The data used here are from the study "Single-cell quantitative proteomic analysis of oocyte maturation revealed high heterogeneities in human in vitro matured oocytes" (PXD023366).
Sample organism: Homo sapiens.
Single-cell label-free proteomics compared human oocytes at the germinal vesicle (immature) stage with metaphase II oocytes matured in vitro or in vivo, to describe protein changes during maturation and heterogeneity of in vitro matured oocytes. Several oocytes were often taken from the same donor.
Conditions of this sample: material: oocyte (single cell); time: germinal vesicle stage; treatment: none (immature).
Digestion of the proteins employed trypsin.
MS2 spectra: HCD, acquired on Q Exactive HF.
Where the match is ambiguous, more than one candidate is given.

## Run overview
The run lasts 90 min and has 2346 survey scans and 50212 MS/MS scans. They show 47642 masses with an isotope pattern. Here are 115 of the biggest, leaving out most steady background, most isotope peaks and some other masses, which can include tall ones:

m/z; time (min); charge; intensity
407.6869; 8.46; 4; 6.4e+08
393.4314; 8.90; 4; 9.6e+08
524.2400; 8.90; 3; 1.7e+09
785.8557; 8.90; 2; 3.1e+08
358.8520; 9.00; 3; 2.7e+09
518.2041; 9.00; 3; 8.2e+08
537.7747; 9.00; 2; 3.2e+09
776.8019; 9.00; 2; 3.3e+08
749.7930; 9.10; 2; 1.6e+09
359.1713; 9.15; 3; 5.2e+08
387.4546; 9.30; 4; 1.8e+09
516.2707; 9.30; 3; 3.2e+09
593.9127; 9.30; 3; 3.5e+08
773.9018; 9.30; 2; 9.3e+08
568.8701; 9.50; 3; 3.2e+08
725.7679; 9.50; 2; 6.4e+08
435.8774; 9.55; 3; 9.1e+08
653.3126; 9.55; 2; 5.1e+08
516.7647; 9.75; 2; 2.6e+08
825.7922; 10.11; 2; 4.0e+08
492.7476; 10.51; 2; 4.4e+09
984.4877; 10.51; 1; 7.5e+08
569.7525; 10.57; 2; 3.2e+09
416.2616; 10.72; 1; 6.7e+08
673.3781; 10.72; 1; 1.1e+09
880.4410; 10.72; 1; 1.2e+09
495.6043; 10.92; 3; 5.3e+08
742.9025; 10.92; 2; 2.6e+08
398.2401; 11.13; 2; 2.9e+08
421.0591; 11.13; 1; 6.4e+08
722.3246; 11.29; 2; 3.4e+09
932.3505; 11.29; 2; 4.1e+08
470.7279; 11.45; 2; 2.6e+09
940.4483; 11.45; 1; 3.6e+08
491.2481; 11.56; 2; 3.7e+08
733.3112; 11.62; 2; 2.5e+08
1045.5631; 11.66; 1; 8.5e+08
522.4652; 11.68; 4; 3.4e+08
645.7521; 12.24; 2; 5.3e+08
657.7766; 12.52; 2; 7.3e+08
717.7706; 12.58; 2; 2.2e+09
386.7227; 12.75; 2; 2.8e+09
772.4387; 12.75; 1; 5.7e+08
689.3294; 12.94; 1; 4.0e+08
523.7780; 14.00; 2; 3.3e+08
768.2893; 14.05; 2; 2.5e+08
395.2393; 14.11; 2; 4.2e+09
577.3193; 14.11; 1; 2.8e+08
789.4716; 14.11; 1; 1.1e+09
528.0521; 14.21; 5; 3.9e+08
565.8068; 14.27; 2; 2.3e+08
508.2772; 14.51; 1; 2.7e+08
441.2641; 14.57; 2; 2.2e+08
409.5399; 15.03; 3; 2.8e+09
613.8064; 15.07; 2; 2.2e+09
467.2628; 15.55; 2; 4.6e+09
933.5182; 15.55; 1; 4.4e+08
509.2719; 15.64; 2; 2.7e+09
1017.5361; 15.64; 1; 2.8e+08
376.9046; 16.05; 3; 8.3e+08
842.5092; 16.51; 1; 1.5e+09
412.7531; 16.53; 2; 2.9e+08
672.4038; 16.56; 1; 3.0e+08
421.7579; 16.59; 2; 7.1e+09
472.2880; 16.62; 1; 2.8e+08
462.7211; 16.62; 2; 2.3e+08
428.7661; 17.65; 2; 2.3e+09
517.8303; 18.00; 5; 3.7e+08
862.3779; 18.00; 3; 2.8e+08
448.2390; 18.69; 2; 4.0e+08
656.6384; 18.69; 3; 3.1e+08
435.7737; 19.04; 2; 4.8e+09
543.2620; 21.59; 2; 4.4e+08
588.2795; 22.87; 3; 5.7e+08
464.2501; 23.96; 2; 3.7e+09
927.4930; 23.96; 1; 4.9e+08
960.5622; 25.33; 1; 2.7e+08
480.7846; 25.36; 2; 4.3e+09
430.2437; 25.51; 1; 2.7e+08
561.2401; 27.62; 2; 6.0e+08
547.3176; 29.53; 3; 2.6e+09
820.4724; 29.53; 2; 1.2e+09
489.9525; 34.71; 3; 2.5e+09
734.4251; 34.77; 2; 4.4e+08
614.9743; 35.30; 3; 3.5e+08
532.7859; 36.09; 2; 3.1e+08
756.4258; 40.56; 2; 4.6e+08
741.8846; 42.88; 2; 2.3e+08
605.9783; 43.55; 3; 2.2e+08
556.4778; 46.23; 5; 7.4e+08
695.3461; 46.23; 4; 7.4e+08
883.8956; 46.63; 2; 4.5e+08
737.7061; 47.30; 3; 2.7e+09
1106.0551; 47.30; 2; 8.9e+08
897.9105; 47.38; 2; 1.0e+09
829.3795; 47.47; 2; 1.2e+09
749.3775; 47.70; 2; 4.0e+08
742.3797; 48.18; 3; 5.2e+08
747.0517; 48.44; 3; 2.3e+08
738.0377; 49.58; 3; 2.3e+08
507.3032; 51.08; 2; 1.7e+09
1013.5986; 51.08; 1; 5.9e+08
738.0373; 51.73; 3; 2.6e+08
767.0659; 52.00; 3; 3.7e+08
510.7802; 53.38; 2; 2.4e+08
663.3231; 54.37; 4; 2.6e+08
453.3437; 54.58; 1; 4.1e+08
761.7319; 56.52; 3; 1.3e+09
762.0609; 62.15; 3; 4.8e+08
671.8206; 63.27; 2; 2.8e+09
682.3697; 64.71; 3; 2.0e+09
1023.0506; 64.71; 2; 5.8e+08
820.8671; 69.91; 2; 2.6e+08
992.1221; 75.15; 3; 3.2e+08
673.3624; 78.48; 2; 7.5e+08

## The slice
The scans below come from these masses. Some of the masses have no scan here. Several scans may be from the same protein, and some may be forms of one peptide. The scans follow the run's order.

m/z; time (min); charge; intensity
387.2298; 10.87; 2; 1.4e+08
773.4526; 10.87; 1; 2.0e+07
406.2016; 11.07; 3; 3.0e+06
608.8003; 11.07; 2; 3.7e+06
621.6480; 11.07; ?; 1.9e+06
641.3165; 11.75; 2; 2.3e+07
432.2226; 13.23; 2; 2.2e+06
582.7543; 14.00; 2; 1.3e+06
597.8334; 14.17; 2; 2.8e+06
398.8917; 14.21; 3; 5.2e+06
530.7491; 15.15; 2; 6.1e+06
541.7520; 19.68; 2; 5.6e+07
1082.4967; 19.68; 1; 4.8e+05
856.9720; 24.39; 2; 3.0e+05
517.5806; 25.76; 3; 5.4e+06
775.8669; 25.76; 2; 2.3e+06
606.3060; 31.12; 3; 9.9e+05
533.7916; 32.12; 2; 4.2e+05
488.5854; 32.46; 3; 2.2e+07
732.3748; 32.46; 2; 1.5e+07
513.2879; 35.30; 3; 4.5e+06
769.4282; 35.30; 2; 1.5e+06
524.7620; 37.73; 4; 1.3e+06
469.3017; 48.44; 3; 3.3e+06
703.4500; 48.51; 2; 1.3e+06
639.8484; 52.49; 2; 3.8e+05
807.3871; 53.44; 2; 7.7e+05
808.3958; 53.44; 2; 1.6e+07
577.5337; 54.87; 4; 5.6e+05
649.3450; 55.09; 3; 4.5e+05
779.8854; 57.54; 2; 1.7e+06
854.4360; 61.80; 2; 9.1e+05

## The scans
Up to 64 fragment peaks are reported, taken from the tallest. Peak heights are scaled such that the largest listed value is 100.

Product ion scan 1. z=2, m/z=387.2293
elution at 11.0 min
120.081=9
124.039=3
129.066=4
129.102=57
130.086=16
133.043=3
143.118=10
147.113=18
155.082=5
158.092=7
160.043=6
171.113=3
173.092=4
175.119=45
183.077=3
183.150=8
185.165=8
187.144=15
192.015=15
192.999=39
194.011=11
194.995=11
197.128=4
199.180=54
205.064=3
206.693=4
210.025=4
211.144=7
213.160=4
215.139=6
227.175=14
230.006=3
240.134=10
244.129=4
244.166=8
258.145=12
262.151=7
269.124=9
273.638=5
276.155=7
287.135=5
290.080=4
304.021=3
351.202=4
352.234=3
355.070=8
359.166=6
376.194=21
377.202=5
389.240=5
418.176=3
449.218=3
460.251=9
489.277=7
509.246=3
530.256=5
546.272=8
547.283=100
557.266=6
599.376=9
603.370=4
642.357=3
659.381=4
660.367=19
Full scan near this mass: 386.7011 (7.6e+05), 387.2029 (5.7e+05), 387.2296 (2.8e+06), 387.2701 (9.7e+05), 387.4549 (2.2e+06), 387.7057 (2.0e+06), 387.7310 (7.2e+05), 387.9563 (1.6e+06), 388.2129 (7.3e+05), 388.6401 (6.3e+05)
What each peak is:
175.119  y1
460.251  y4
547.283  y5
660.367  y6
227.175  b2
158.092  y1-NH3
287.135  y2-NH3
530.256  y5-NH3
642.357  y6-H2O
199.180  a2
240.134  int(LSG-H2O)
244.129  int(SGV)
258.145  int(LSG)
Peptide candidates:
#1 LLSGVER 98%

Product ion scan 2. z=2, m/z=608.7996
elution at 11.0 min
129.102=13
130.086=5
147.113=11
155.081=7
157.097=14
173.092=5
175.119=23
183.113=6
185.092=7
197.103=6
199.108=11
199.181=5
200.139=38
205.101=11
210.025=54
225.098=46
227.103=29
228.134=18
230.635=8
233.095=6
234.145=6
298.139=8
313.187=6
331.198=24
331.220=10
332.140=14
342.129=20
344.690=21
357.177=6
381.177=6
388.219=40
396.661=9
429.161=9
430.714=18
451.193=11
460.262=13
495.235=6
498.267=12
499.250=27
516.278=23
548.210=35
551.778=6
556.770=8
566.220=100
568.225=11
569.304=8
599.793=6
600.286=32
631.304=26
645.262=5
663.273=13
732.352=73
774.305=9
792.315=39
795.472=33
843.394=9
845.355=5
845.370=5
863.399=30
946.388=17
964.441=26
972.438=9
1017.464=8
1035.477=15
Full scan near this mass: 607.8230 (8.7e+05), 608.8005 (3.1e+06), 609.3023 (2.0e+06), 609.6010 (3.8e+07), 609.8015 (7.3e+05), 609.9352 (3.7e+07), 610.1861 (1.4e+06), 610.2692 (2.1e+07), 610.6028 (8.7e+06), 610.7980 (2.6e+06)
What each peak is:
175.119  y1
331.220  y2
460.262  y3
344.690  y5^2
430.714  y7^2
495.235  y8^2
551.778  y9^2
228.134  b2
357.177  b3
843.394  y7-NH3
972.438  y8-NH3
200.139  a2
599.793  p-H2O^2
600.286  p-NH3^2
Peptide candidates:
#1 NLEGDLDERR 99%
Another precursor seems to contribute: HSPEDPEATMTDQGPSK, charge 3, m/z 609.60; its peaks: y1 147.113, b2 225.098, y2 234.145, y3 331.198, y4 388.219, b4 451.193, y5 516.278, b5 566.220, y6 631.304, b6 663.273, y7 732.352, b7 792.315, y9 964.441, y10 1035.477

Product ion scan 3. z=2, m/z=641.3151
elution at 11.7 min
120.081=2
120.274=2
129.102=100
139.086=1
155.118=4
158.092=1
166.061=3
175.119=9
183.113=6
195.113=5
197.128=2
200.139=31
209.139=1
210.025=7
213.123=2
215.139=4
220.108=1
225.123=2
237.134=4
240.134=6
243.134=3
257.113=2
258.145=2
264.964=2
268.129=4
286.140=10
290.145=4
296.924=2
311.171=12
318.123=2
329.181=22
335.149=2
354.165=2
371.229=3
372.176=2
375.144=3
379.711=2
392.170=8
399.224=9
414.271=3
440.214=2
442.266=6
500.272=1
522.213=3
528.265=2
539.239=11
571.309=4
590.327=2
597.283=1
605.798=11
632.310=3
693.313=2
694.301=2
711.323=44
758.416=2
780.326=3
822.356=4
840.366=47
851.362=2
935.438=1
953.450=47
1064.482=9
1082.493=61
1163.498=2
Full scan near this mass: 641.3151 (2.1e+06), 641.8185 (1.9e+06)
What each peak is:
175.119  y1
335.149  y2
392.170  y3
539.239  y4
711.323  y6
840.366  y7
953.450  y8
1082.493  y9
605.798  y10^2
200.139  b2
329.181  b3
442.266  b4
571.309  b5
158.092  y1-NH3
318.123  y2-NH3
375.144  y3-NH3
522.213  y4-NH3
693.313  y6-H2O
694.301  y6-NH3
822.356  y7-H2O
935.438  y8-H2O
1064.482  y9-H2O
597.283  y10-NH3^2
183.113  b2-NH3
311.171  b3-H2O
414.271  a4
632.310  p-H2O^2
215.139  int(EL-CO)
225.123  int(EL-H2O)
240.134  int(KE-H2O)
243.134  int(EL)
258.145  int(KE)
354.165  int(ELE-H2O)
371.229  int(KEL)
372.176  int(ELE)
500.272  int(KELE)
120.081  F immonium
Peptide candidates:
#1 AKELEATFGC[Carbamidomethyl]R 99%

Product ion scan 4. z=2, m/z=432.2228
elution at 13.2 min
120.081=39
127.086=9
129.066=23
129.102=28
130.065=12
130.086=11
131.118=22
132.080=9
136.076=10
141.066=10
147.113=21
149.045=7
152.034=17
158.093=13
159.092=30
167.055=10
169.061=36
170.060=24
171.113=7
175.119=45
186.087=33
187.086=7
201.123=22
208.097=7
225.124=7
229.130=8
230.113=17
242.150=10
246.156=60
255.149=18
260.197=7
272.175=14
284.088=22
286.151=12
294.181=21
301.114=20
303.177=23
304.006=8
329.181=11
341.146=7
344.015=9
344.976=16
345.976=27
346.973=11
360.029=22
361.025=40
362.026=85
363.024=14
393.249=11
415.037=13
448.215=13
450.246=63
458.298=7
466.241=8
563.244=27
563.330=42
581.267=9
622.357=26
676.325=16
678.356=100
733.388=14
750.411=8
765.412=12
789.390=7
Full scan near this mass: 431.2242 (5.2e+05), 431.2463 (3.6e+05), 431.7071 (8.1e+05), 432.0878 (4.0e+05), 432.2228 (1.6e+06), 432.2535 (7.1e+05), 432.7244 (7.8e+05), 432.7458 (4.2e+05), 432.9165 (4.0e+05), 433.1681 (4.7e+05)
What each peak is:
175.119  y1
303.177  y2
450.246  y3
563.330  y4
678.356  y5
186.087  b2
301.114  b3
286.151  y2-NH3
789.390  y6-NH3
169.061  b2-NH3
284.088  b3-NH3
158.093  a2
120.081  F immonium
Peptide candidates:
#1 GQDIFQR 99%

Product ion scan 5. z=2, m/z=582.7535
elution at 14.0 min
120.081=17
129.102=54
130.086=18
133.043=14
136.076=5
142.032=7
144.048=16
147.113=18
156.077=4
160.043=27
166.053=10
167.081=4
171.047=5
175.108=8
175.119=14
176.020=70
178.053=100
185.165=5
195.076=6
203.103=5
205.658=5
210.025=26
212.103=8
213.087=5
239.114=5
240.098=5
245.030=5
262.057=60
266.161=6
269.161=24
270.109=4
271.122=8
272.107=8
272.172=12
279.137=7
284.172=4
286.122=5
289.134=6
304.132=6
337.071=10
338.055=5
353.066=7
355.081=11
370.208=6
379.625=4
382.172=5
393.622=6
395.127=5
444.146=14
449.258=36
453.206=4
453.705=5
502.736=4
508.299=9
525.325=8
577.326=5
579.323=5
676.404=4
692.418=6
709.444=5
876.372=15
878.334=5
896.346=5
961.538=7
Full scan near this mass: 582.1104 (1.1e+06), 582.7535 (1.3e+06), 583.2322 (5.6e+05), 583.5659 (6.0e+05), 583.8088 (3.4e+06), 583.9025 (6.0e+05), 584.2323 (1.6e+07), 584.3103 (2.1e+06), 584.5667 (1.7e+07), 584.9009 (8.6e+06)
What each peak is:
269.161  y2
370.208  y3
876.372  y7
502.736  y8^2
289.134  b2
896.346  b7
271.122  b2-H2O
272.107  b2-NH3
878.334  b7-H2O
133.043  a1
120.081  F immonium
Peptide candidates:
#1 C[Carbamidomethyl]KDDEFTHL 60%

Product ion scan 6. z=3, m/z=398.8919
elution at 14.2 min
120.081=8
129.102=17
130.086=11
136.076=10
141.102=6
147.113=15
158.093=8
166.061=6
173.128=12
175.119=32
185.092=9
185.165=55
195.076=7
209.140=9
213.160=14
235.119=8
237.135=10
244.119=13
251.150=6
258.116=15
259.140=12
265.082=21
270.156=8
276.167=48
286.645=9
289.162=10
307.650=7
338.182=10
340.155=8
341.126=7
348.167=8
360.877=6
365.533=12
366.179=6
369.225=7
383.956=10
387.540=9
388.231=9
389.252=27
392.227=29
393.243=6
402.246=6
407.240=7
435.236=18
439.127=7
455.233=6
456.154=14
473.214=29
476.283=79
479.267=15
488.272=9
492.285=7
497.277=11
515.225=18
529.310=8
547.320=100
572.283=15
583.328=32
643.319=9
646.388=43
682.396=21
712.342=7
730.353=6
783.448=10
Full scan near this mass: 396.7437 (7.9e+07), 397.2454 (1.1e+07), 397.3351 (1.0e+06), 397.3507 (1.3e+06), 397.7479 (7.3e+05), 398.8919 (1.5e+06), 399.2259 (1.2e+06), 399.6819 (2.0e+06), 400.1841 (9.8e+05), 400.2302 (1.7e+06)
What each peak is:
175.119  y1
276.167  y2
389.252  y3
476.283  y4
547.320  y5
646.388  y6
783.448  y7
392.227  y7^2
492.285  y9^2
360.877  y10^3
158.093  y1-NH3
259.140  y2-NH3
529.310  y5-H2O
195.076  b2-NH3
185.092  int(PS)
209.140  int(HV-CO)
237.135  int(HV)
251.150  int(LH)
338.182  int(SLH)
435.236  int(PSLH)
Peptide candidates:
#1 NPSLHVASLTR 99%

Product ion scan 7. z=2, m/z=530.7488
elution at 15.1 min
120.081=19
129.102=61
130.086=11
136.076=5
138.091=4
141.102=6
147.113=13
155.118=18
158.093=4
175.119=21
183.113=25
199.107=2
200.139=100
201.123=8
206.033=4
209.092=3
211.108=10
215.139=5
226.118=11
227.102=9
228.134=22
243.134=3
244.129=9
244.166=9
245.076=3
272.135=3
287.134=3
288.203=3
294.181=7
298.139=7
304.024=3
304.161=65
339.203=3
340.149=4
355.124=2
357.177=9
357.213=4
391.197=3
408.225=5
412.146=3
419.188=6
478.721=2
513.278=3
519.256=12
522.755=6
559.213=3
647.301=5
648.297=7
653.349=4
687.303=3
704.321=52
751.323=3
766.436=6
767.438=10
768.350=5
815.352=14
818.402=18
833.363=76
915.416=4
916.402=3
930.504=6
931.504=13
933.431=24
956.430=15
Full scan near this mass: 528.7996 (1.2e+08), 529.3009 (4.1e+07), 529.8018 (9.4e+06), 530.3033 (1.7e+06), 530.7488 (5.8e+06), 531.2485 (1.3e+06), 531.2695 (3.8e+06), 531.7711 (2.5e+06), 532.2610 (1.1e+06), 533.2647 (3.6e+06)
Relative to scan 2, the neutral mass is about 156.10 Da lighter. The peaks in common include scan 2's b2, b3 and y1. Shifted by that mass: scan 2's y3 to 304.161 (y2 here).
What each peak is:
175.119  y1
304.161  y2
419.188  y3
647.301  y5
704.321  y6
833.363  y7
228.134  b2
357.177  b3
158.093  y1-NH3
287.134  y2-NH3
815.352  y7-H2O
211.108  b2-NH3
340.149  b3-NH3
200.139  a2
215.139  int(LE-CO)
243.134  int(LE)
245.076  int(DE)
Peptide candidates:
#1 NLEGDLDER 99%

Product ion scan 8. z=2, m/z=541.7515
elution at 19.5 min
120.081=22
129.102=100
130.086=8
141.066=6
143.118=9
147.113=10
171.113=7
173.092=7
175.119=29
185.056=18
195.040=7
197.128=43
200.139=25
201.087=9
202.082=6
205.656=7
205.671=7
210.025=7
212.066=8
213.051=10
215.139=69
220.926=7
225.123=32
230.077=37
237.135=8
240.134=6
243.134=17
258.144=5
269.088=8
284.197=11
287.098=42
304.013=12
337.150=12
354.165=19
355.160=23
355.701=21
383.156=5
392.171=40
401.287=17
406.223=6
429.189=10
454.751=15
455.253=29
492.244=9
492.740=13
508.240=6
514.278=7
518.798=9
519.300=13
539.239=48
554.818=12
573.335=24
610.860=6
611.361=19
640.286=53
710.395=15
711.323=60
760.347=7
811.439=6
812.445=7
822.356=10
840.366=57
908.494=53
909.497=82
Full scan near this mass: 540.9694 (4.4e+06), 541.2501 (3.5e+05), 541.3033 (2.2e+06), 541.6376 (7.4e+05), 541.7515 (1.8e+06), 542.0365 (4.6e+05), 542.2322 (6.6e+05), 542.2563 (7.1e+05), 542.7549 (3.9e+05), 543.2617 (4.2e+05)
Against scan 3, the neutral mass is about 199.13 Da lighter. Shared peaks include scan 3's y1, y3, y4, y6 and y7. Moved by the same mass: that scan's b4 to 243.134 (b2 here).
What each peak is:
175.119  y1
392.171  y3
539.239  y4
640.286  y5
711.323  y6
840.366  y7
243.134  b2
822.356  y7-H2O
225.123  b2-H2O
354.165  b3-H2O
215.139  a2
120.081  F immonium
Peptide candidates:
#1 ELEATFGC[Carbamidomethyl]R 99%

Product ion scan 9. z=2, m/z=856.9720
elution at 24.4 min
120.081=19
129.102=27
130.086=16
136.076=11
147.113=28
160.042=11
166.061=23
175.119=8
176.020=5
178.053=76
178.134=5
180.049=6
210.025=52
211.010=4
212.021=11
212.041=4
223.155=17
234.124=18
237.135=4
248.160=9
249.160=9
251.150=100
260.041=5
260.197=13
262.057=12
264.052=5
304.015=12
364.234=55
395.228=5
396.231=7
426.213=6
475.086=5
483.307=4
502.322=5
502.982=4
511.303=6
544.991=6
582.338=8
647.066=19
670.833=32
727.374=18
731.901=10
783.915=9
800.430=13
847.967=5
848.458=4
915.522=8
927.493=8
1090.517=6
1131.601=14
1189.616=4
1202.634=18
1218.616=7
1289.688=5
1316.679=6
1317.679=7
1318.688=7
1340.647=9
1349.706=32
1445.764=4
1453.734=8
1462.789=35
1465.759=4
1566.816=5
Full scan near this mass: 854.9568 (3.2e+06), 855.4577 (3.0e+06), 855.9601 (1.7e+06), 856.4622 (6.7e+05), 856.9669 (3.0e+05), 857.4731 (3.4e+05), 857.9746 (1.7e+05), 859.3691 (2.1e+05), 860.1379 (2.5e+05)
What each peak is:
147.113  y1
260.197  y2
502.322  y4
915.522  y7
1131.601  y9
1202.634  y10
1349.706  y11
1462.789  y12
731.901  y12^2
800.430  y13^2
251.150  b2
364.234  b3
511.303  b4
582.338  b5
1340.647  b11
670.833  b11^2
1453.734  b12
727.374  b12^2
1566.816  b13
783.915  b13^2
129.102  y1-H2O
130.086  y1-NH3
1445.764  y12-NH3
223.155  a2
483.307  a4
847.967  p-H2O^2
848.458  p-NH3^2
120.081  F immonium
Peptide candidates:
#1 LHLFASEQREEIIK 99%

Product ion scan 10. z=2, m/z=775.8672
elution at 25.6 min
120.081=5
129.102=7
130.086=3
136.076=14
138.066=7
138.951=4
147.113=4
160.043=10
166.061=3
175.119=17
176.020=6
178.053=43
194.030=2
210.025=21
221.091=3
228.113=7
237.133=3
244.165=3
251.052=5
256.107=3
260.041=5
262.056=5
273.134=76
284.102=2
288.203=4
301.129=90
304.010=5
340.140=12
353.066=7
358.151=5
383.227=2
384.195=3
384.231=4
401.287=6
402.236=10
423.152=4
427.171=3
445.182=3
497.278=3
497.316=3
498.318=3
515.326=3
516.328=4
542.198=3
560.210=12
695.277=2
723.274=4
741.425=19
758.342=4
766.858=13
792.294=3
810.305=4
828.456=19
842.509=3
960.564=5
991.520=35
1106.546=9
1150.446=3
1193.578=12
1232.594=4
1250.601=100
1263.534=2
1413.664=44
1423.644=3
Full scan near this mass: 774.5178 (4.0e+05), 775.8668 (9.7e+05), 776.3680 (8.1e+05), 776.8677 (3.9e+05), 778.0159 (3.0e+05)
What each peak is:
175.119  y1
288.203  y2
401.287  y3
741.425  y6
828.456  y7
991.520  y8
1106.546  y9
1193.578  y10
1250.601  y11
1413.664  y12
301.129  b2
358.151  b3
445.182  b4
560.210  b5
723.274  b6
810.305  b7
1150.446  b10
1263.534  b11
1232.594  y11-H2O
340.140  b3-H2O
427.171  b4-H2O
542.198  b5-H2O
792.294  b7-H2O
273.134  a2
695.277  a6
766.858  p-H2O^2
221.091  int(YG)
423.152  int(YGSD)
136.076  Y immonium
Peptide candidates:
#1 HYGSDYSPNELLR 99%

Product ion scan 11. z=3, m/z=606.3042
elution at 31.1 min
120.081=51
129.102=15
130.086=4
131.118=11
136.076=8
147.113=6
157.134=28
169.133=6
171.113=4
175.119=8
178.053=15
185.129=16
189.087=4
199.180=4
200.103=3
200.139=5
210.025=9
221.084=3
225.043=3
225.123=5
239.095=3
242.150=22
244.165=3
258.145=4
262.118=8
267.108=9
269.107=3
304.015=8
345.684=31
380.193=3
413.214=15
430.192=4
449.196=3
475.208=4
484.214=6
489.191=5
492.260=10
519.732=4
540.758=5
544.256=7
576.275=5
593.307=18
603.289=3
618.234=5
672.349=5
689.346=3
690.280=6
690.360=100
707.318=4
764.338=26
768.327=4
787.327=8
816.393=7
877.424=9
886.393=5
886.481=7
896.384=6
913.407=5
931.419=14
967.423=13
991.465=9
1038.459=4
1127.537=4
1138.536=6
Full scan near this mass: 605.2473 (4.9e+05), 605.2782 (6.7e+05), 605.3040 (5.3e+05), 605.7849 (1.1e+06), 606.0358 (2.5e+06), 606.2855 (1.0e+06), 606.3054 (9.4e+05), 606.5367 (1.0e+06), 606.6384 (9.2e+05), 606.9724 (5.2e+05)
What each peak is:
175.119  y1
492.260  y4
593.307  y5
690.360  y6
345.684  y6^2
886.481  y8
242.150  b2
816.393  b7
931.419  b8
1127.537  b10
576.275  y5-NH3
672.349  y6-H2O
225.123  b2-NH3
913.407  b8-H2O
430.192  int(KGED)
Peptide candidates:
#1 LQMEKGEDPVPTCLTR 90%

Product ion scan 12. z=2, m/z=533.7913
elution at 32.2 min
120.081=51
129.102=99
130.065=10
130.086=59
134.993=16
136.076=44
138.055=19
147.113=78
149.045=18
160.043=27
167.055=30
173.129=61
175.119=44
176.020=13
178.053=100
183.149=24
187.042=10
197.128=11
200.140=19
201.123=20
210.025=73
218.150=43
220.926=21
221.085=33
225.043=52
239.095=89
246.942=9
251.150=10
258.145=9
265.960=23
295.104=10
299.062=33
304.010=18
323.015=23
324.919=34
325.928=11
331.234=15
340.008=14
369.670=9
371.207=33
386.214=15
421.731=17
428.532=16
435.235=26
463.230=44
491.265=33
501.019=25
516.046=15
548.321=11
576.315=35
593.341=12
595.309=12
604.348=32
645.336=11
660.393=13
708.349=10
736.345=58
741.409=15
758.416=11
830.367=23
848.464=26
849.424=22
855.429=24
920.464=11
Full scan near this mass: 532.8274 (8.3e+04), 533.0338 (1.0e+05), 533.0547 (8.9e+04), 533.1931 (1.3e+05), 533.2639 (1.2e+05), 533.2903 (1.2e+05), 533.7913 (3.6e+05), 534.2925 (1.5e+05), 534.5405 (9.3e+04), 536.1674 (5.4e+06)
What each peak is:
147.113  y1
218.150  y2
331.234  y3
491.265  y4
604.348  y5
741.409  y6
371.207  y6^2
421.731  y7^2
463.230  b4
576.315  b5
736.345  b6
849.424  b7
920.464  b8
129.102  y1-H2O
130.086  y1-NH3
200.140  y2-H2O
201.123  y2-NH3
197.128  a2
435.235  a4
548.321  a5
708.349  a6
Peptide candidates:
#1 E[Dehydrated]LTHLC[Carbamidomethyl]LAK 80%
#2 ELT[Dehydrated]HLC[Carbamidomethyl]LAK 5%
Localization is not certain.

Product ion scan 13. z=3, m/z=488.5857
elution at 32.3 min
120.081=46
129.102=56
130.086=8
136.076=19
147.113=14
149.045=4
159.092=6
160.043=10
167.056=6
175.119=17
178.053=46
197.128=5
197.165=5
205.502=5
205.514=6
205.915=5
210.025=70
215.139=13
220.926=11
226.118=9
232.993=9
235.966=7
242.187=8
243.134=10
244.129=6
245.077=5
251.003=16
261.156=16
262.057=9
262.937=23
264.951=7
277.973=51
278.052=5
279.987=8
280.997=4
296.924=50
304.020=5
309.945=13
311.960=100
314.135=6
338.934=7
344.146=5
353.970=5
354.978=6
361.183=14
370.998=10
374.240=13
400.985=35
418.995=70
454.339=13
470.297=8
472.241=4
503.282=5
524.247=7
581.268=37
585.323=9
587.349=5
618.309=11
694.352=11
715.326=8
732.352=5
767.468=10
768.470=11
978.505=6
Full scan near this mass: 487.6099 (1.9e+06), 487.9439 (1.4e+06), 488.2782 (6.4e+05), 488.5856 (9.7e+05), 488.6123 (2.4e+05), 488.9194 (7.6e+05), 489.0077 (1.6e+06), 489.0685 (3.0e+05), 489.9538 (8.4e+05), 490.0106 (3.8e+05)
What each peak is:
147.113  y1
261.156  y2
374.240  y3
503.282  y4
618.309  y5
732.352  y6
242.187  b2
470.297  b4
585.323  b5
129.102  y1-H2O
130.086  y1-NH3
244.129  y2-NH3
715.326  y6-NH3
120.081  F immonium
Peptide candidates:
#1 LKIDDFNDELNK 99%

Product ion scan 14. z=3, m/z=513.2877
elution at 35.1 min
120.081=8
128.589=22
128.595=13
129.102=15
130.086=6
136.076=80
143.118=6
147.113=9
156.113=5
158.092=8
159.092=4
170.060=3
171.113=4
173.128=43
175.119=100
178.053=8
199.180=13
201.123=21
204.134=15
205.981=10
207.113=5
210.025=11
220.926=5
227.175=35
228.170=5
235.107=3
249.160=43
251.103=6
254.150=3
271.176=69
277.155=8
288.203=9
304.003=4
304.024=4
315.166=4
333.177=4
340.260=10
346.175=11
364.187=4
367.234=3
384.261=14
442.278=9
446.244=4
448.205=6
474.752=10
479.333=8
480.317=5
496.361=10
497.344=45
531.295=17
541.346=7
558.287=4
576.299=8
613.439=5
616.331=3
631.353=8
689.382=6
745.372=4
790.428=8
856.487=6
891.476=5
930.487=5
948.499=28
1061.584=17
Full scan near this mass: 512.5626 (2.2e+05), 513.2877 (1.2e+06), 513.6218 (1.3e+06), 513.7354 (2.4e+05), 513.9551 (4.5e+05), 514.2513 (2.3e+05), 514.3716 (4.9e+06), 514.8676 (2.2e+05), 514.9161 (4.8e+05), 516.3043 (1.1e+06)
What each peak is:
147.113  y1
204.134  y2
333.177  y3
448.205  y4
576.299  y5
689.382  y6
790.428  y7
891.476  y8
446.244  y8^2
948.499  y9
474.752  y9^2
1061.584  y10
531.295  y10^2
631.353  y12^2
277.155  b2
364.187  b3
129.102  y1-H2O
130.086  y1-NH3
315.166  y3-H2O
558.287  y5-H2O
930.487  y9-H2O
346.175  b3-H2O
249.160  a2
136.076  Y immonium
Peptide candidates:
#1 LYSILGTTLKDEGK 99%

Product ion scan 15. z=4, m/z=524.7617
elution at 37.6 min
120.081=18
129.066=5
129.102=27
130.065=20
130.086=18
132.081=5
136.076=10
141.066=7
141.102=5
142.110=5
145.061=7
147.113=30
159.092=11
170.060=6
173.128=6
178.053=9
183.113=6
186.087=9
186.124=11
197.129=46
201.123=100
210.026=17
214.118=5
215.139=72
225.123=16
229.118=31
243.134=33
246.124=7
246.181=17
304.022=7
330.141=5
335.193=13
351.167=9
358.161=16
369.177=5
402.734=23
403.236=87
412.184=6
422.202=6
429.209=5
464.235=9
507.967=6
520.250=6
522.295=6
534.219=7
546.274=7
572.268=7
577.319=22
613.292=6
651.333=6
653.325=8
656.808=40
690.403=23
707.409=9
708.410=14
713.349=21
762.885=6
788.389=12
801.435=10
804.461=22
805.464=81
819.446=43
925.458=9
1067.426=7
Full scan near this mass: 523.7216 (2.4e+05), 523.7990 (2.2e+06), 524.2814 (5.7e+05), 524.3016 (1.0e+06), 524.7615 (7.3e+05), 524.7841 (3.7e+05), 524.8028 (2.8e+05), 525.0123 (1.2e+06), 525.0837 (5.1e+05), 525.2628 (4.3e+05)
What each peak is:
147.113  y1
246.181  y2
522.295  y4
651.333  y5
788.389  y6
925.458  y7
520.250  y8^2
613.292  y9^2
656.808  y10^2
713.349  y11^2
762.885  y12^2
243.134  b2
572.268  b6
129.102  y1-H2O
130.086  y1-NH3
225.123  b2-H2O
369.177  b4-H2O
653.325  b7-H2O
215.139  a2
330.141  int(GSAN)
120.081  F immonium
159.092  W immonium
Peptide candidates:
#1 ELGSANVISWNHHEFEVK 99%
Another precursor seems to contribute: DLEILETSK, charge 2, m/z 524.28; its peaks: b2 229.118, y3 335.193, b3 358.161, y4 464.235, y5 577.319, y6 690.403, y7 819.446

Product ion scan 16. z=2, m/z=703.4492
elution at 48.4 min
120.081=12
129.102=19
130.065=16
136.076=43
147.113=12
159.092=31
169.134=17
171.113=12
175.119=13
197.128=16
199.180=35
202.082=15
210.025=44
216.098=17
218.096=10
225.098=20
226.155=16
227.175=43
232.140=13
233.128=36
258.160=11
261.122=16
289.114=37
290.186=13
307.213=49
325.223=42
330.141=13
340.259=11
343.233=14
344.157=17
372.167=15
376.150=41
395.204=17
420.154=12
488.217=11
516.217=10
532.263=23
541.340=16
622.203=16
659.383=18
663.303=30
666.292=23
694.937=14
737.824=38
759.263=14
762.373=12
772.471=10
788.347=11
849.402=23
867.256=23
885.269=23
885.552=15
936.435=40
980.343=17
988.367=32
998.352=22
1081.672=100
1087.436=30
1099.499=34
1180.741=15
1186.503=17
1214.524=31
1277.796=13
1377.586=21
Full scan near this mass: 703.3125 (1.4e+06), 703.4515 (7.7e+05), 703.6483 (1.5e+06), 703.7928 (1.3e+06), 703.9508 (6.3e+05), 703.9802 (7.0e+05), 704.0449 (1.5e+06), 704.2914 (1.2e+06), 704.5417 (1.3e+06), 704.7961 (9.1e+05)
What each peak is:
175.119  y1
659.383  y6
772.471  y7
885.552  y8
1081.672  y10
541.340  y10^2
1180.741  y11
1277.796  y12
226.155  b2
325.223  b3
307.213  b3-H2O
694.937  p-NH3^2
Peptide candidates:
#1 KPVPVLLGSLLNR 99%

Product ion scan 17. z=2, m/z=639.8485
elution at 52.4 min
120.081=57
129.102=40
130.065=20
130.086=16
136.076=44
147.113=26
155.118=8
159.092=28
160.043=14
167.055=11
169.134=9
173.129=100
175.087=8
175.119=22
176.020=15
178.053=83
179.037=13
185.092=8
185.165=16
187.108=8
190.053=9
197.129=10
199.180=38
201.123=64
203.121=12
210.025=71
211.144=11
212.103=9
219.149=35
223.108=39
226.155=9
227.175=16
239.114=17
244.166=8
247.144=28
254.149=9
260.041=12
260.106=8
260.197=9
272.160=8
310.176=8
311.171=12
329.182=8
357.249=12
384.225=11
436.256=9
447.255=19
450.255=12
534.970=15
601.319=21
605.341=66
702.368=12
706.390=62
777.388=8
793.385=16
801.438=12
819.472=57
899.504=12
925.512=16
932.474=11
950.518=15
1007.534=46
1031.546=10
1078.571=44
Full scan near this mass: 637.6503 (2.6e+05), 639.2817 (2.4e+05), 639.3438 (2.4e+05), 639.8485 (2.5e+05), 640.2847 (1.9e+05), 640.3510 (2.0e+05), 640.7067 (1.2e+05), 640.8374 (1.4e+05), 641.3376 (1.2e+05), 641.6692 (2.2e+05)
What each peak is:
175.119  y1
605.341  y5
706.390  y6
819.472  y7
950.518  y8
1007.534  y9
1078.571  y10
201.123  b2
272.160  b3
329.182  b4
254.149  b3-H2O
311.171  b4-H2O
173.129  a2
244.166  a3
260.106  int(AGM)
136.076  Y immonium
Peptide candidates:
#1 SLAGMLTPYVAR 99%

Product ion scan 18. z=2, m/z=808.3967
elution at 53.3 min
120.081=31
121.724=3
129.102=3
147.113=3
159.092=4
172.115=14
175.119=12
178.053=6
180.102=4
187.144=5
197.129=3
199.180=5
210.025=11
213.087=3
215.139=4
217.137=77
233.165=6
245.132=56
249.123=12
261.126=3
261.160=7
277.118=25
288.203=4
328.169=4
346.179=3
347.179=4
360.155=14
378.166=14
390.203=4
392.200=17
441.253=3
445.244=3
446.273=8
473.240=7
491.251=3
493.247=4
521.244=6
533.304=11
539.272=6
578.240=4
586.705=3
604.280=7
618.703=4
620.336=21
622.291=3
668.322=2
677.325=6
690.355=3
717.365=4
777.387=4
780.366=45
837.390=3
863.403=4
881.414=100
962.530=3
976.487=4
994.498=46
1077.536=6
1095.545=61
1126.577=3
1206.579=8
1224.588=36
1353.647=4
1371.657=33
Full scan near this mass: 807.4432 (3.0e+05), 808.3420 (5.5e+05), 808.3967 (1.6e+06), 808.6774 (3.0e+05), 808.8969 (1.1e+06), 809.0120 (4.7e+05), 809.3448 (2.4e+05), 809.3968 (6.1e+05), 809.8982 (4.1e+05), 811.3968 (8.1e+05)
What each peak is:
175.119  y1
288.203  y2
446.273  y4
533.304  y5
620.336  y6
780.366  y7
881.414  y8
994.498  y9
1095.545  y10
1224.588  y11
1371.657  y12
245.132  b2
392.200  b3
521.244  b4
622.291  b5
863.403  y8-H2O
976.487  y9-H2O
1077.536  y10-H2O
539.272  y10-H2O^2
1206.579  y11-H2O
1353.647  y12-H2O
677.325  y12-H2O^2
604.280  b5-H2O
717.365  b6-H2O
217.137  a2
493.247  a4
187.144  int(TL-CO)
197.129  int(TL-H2O)
215.139  int(TL)
233.165  int(LF-CO)
249.123  int(FE-CO)
261.160  int(LF)
277.118  int(FE)
360.155  int(FET-H2O)
378.166  int(FET)
390.203  int(LFE)
491.251  int(LFET)
120.081  F immonium
Peptide candidates:
#1 MLFETLTC[Carbamidomethyl]SSGTLR 99%

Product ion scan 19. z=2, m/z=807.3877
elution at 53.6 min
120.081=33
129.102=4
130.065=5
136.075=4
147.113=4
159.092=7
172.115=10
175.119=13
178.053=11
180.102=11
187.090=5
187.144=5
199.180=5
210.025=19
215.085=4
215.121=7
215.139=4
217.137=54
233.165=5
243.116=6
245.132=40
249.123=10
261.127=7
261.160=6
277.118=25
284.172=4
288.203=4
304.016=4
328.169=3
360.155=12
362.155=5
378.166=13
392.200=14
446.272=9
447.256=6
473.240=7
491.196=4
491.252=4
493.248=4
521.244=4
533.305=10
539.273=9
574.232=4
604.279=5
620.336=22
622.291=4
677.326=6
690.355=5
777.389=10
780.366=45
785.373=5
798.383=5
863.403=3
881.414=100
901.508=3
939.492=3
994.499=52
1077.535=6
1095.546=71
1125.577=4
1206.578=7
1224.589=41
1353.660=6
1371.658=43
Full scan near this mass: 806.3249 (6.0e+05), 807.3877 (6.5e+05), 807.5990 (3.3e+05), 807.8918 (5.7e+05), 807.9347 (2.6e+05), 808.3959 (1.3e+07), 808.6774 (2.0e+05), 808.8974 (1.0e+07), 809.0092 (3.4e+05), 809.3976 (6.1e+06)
What each peak is: -
Peptide candidates: none found

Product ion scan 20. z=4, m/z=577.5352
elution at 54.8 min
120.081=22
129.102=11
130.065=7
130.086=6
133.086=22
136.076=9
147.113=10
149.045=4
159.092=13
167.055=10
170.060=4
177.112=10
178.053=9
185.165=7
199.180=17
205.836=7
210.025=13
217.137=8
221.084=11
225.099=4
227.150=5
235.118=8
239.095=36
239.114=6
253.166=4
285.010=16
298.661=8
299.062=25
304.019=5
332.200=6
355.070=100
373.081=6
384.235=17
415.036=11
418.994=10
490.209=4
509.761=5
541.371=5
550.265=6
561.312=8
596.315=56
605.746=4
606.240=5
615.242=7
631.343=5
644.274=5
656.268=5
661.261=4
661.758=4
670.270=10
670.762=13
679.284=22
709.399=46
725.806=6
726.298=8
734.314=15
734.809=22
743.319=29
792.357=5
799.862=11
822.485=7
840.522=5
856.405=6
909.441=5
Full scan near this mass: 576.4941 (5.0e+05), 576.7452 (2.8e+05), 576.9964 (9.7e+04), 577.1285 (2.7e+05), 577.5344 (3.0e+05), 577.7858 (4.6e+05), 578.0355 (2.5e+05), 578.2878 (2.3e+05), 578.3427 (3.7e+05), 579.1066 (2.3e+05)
What each peak is:
147.113  y1
743.319  y13^2
799.862  y14^2
856.405  y15^2
384.235  b3
596.315  b5
298.661  b5^2
709.399  b6
822.485  b7
129.102  y1-H2O
130.086  y1-NH3
149.045  y2-NH3^2
734.314  y13-H2O^2
734.809  y13-NH3^2
253.166  b2-NH3
120.081  F immonium
136.076  Y immonium
Peptide candidates:
#1 LRNPDLIQAGYYSFGLANEK, carrying a potassium ion in place of a proton (+37.956 Da) at an undetermined site 40%

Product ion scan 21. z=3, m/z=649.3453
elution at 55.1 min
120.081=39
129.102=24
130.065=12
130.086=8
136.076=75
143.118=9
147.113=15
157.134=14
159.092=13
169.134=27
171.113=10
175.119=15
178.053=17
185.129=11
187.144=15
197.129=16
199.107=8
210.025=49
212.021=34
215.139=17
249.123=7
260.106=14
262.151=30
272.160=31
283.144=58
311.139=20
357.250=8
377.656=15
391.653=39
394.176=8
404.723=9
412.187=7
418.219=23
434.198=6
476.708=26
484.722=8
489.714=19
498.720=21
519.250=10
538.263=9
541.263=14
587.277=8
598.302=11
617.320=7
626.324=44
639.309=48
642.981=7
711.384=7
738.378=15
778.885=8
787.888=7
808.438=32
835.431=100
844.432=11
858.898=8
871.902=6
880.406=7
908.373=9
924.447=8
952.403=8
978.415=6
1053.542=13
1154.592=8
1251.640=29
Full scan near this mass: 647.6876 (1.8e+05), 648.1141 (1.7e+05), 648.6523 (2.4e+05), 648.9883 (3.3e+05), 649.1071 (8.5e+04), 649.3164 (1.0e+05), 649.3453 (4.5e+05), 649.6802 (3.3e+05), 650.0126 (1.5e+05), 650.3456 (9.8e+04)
What each peak is:
147.113  y1
598.302  y5
711.384  y6
808.438  y7
404.723  y7^2
1053.542  y10
1154.592  y11
1251.640  y12
626.324  y12^2
311.139  b2
412.187  b3
129.102  y1-H2O
130.086  y1-NH3
617.320  y12-H2O^2
394.176  b3-H2O
283.144  a2
272.160  int(TLG)
541.263  int(PTGSTP)
120.081  F immonium
136.076  Y immonium
Peptide candidates:
#1 YFTLGLPTGSTPLGCYKK 99%

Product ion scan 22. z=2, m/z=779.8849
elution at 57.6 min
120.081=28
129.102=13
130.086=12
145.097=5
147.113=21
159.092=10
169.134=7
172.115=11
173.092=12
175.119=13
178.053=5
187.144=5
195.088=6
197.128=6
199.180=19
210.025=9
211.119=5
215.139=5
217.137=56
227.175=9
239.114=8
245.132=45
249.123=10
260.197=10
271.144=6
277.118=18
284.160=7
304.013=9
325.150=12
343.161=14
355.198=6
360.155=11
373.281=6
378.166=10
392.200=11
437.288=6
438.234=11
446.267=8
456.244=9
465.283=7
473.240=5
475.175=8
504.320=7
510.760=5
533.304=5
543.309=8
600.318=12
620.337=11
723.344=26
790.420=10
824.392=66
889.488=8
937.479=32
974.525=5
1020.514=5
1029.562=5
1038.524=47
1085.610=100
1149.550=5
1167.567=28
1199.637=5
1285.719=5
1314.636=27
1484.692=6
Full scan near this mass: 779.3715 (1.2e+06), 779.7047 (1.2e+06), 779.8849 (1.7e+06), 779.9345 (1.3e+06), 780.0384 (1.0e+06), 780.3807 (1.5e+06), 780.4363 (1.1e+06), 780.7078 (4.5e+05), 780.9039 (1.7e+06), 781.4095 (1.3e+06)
Against scan 18, the neutral mass is about 57.02 Da lighter. Recurring here: scan 18's b2, b3, y1, y4, y5 and y6. Moved by the same mass: that scan's y7 to 723.344, y8 to 824.392, y9 to 937.479, y10 to 1038.524, y11 to 1167.567.
What each peak is:
175.119  y1
446.267  y4
533.304  y5
620.337  y6
723.344  y7
824.392  y8
937.479  y9
1038.524  y10
1167.567  y11
1314.636  y12
245.132  b2
392.200  b3
1020.514  y10-H2O
510.760  y10-H2O^2
1149.550  y11-H2O
217.137  a2
187.144  int(TL-CO)
197.128  int(TL-H2O)
215.139  int(TL)
249.123  int(FE-CO)
277.118  int(FE)
360.155  int(FET-H2O)
378.166  int(FET)
120.081  F immonium
Peptide candidates:
#1 MLFETLTCSSGTLR 99%

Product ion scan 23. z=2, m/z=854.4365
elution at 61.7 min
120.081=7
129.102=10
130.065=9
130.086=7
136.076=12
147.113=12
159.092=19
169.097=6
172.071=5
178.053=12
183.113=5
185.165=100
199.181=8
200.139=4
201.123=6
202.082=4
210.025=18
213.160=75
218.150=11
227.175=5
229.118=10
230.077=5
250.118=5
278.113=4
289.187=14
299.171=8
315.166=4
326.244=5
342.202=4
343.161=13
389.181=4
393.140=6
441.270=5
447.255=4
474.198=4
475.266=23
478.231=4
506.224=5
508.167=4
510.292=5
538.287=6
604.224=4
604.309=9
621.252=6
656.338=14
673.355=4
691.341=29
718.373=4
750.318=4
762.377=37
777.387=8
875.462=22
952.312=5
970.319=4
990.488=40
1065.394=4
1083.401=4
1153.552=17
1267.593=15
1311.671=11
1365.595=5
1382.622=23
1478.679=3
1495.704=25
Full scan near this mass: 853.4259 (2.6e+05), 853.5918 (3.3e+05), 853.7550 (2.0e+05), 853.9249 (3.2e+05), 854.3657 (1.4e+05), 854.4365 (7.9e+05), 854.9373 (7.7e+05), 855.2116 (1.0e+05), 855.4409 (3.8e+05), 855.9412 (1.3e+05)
What each peak is:
147.113  y1
218.150  y2
289.187  y3
475.266  y4
604.309  y5
691.341  y6
762.377  y7
875.462  y8
990.488  y9
1153.552  y10
1267.593  y11
1382.622  y12
1495.704  y13
213.160  b2
326.244  b3
441.270  b4
718.373  b6
129.102  y1-H2O
130.086  y1-NH3
200.139  y2-H2O
201.123  y2-NH3
1365.595  y12-NH3
1478.679  y13-NH3
538.287  b5-NH3
185.165  a2
199.181  int(IL-CO)
202.082  int(DN-CO)
227.175  int(IL)
229.118  int(LD)
230.077  int(DN)
250.118  int(NY-CO)
278.113  int(NY)
342.202  int(ILD)
343.161  int(LDN)
393.140  int(DNY)
474.198  int(ASEW)
506.224  int(LDNY)
508.167  int(DNYD)
136.076  Y immonium
159.092  W immonium
Peptide candidates:
#1 VILDNYDLASEWAAK 99%

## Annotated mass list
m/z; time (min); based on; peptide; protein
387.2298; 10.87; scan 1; LLSGVER; NLRP2
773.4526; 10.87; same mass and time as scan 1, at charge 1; LLSGVER; NLRP2
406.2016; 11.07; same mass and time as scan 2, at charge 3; NLEGDLDERR; CCNI2
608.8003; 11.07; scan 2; NLEGDLDERR; CCNI2
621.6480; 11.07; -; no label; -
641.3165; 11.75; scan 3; AKELEATFGC[Carbamidomethyl]R; NLRP2 (or a close relative)
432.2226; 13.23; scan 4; GQDIFQR; DNAJC13
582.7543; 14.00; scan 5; C[Carbamidomethyl]KDDEFTHL (uncertain); CALR, if the peptide is right
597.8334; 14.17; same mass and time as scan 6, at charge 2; NPSLHVASLTR; CCNI2
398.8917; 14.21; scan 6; NPSLHVASLTR; CCNI2
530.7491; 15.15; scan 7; NLEGDLDER; CCNI2
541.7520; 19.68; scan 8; ELEATFGC[Carbamidomethyl]R; NLRP2 (or a close relative)
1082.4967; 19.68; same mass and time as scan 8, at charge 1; ELEATFGC[Carbamidomethyl]R; NLRP2 (or a close relative)
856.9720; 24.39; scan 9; LHLFASEQREEIIK; DNAJC13
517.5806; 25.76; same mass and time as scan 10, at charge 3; HYGSDYSPNELLR; CCNI2
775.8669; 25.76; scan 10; HYGSDYSPNELLR; CCNI2
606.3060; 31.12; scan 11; LQMEKGEDPVPTCLTR; NLRP2 (or a close relative)
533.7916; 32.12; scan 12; E[Dehydrated]LTHLC[Carbamidomethyl]LAK (site uncertain); NLRP2
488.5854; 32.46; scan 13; LKIDDFNDELNK; NLRP2
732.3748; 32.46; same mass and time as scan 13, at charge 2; LKIDDFNDELNK; NLRP2
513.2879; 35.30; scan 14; LYSILGTTLKDEGK; WDR1
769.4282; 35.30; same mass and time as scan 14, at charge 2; LYSILGTTLKDEGK; WDR1
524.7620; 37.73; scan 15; ELGSANVISWNHHEFEVK; DNAJC13
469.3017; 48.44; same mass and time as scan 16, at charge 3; KPVPVLLGSLLNR; NLRP2
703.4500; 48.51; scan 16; KPVPVLLGSLLNR; NLRP2
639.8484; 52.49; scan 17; SLAGMLTPYVAR; DNAJC13
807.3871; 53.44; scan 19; no label; -
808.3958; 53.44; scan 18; MLFETLTC[Carbamidomethyl]SSGTLR; NLRP2
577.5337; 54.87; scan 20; LRNPDLIQAGYYSFGLANEK, carrying a potassium ion in place of a proton (+37.956 Da) at an undetermined site (only a guess); NLRP2, if the peptide is right
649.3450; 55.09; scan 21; YFTLGLPTGSTPLGCYKK; GNPDA2 (or a close relative)
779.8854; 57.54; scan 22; MLFETLTCSSGTLR; NLRP2
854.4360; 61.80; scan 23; VILDNYDLASEWAAK; GNPDA2

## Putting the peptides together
- Scans 1, 3, 8, 11, 12, 13, 16, 18 and 22: 8 peptides of NACHT, LRR and PYD domains-containing protein 2 (NLRP2, Q9NX02). These scans cover residues 312-324, 410-425, 538-544, 566-576, 869-877, 1001-1014 and 1018-1029 of its 1062 residues. 3 of the peptides could also come from a close relative. Scan 20 may belong here too.
- Scans 2, 6, 7 and 10: 4 peptides of Cyclin-I2 (CCNI2, Q6ZMN8). These scans cover residues 112-121, 222-234 and 278-288 of its 369 residues.
- Scans 4, 9, 15 and 17: 4 peptides of DnaJ homolog subfamily C member 13 (DNAJC13, O75165). These scans cover residues 179-192, 800-817, 1159-1165 and 1608-1619 of its 2243 residues.
- Scans 21 and 23: 2 peptides of Glucosamine-6-phosphate deaminase 2 (GNPDA2, Q8TDQ7). These scans cover residues 4-18 and 34-51 of its 276 residues. 1 of the peptides could also come from a close relative.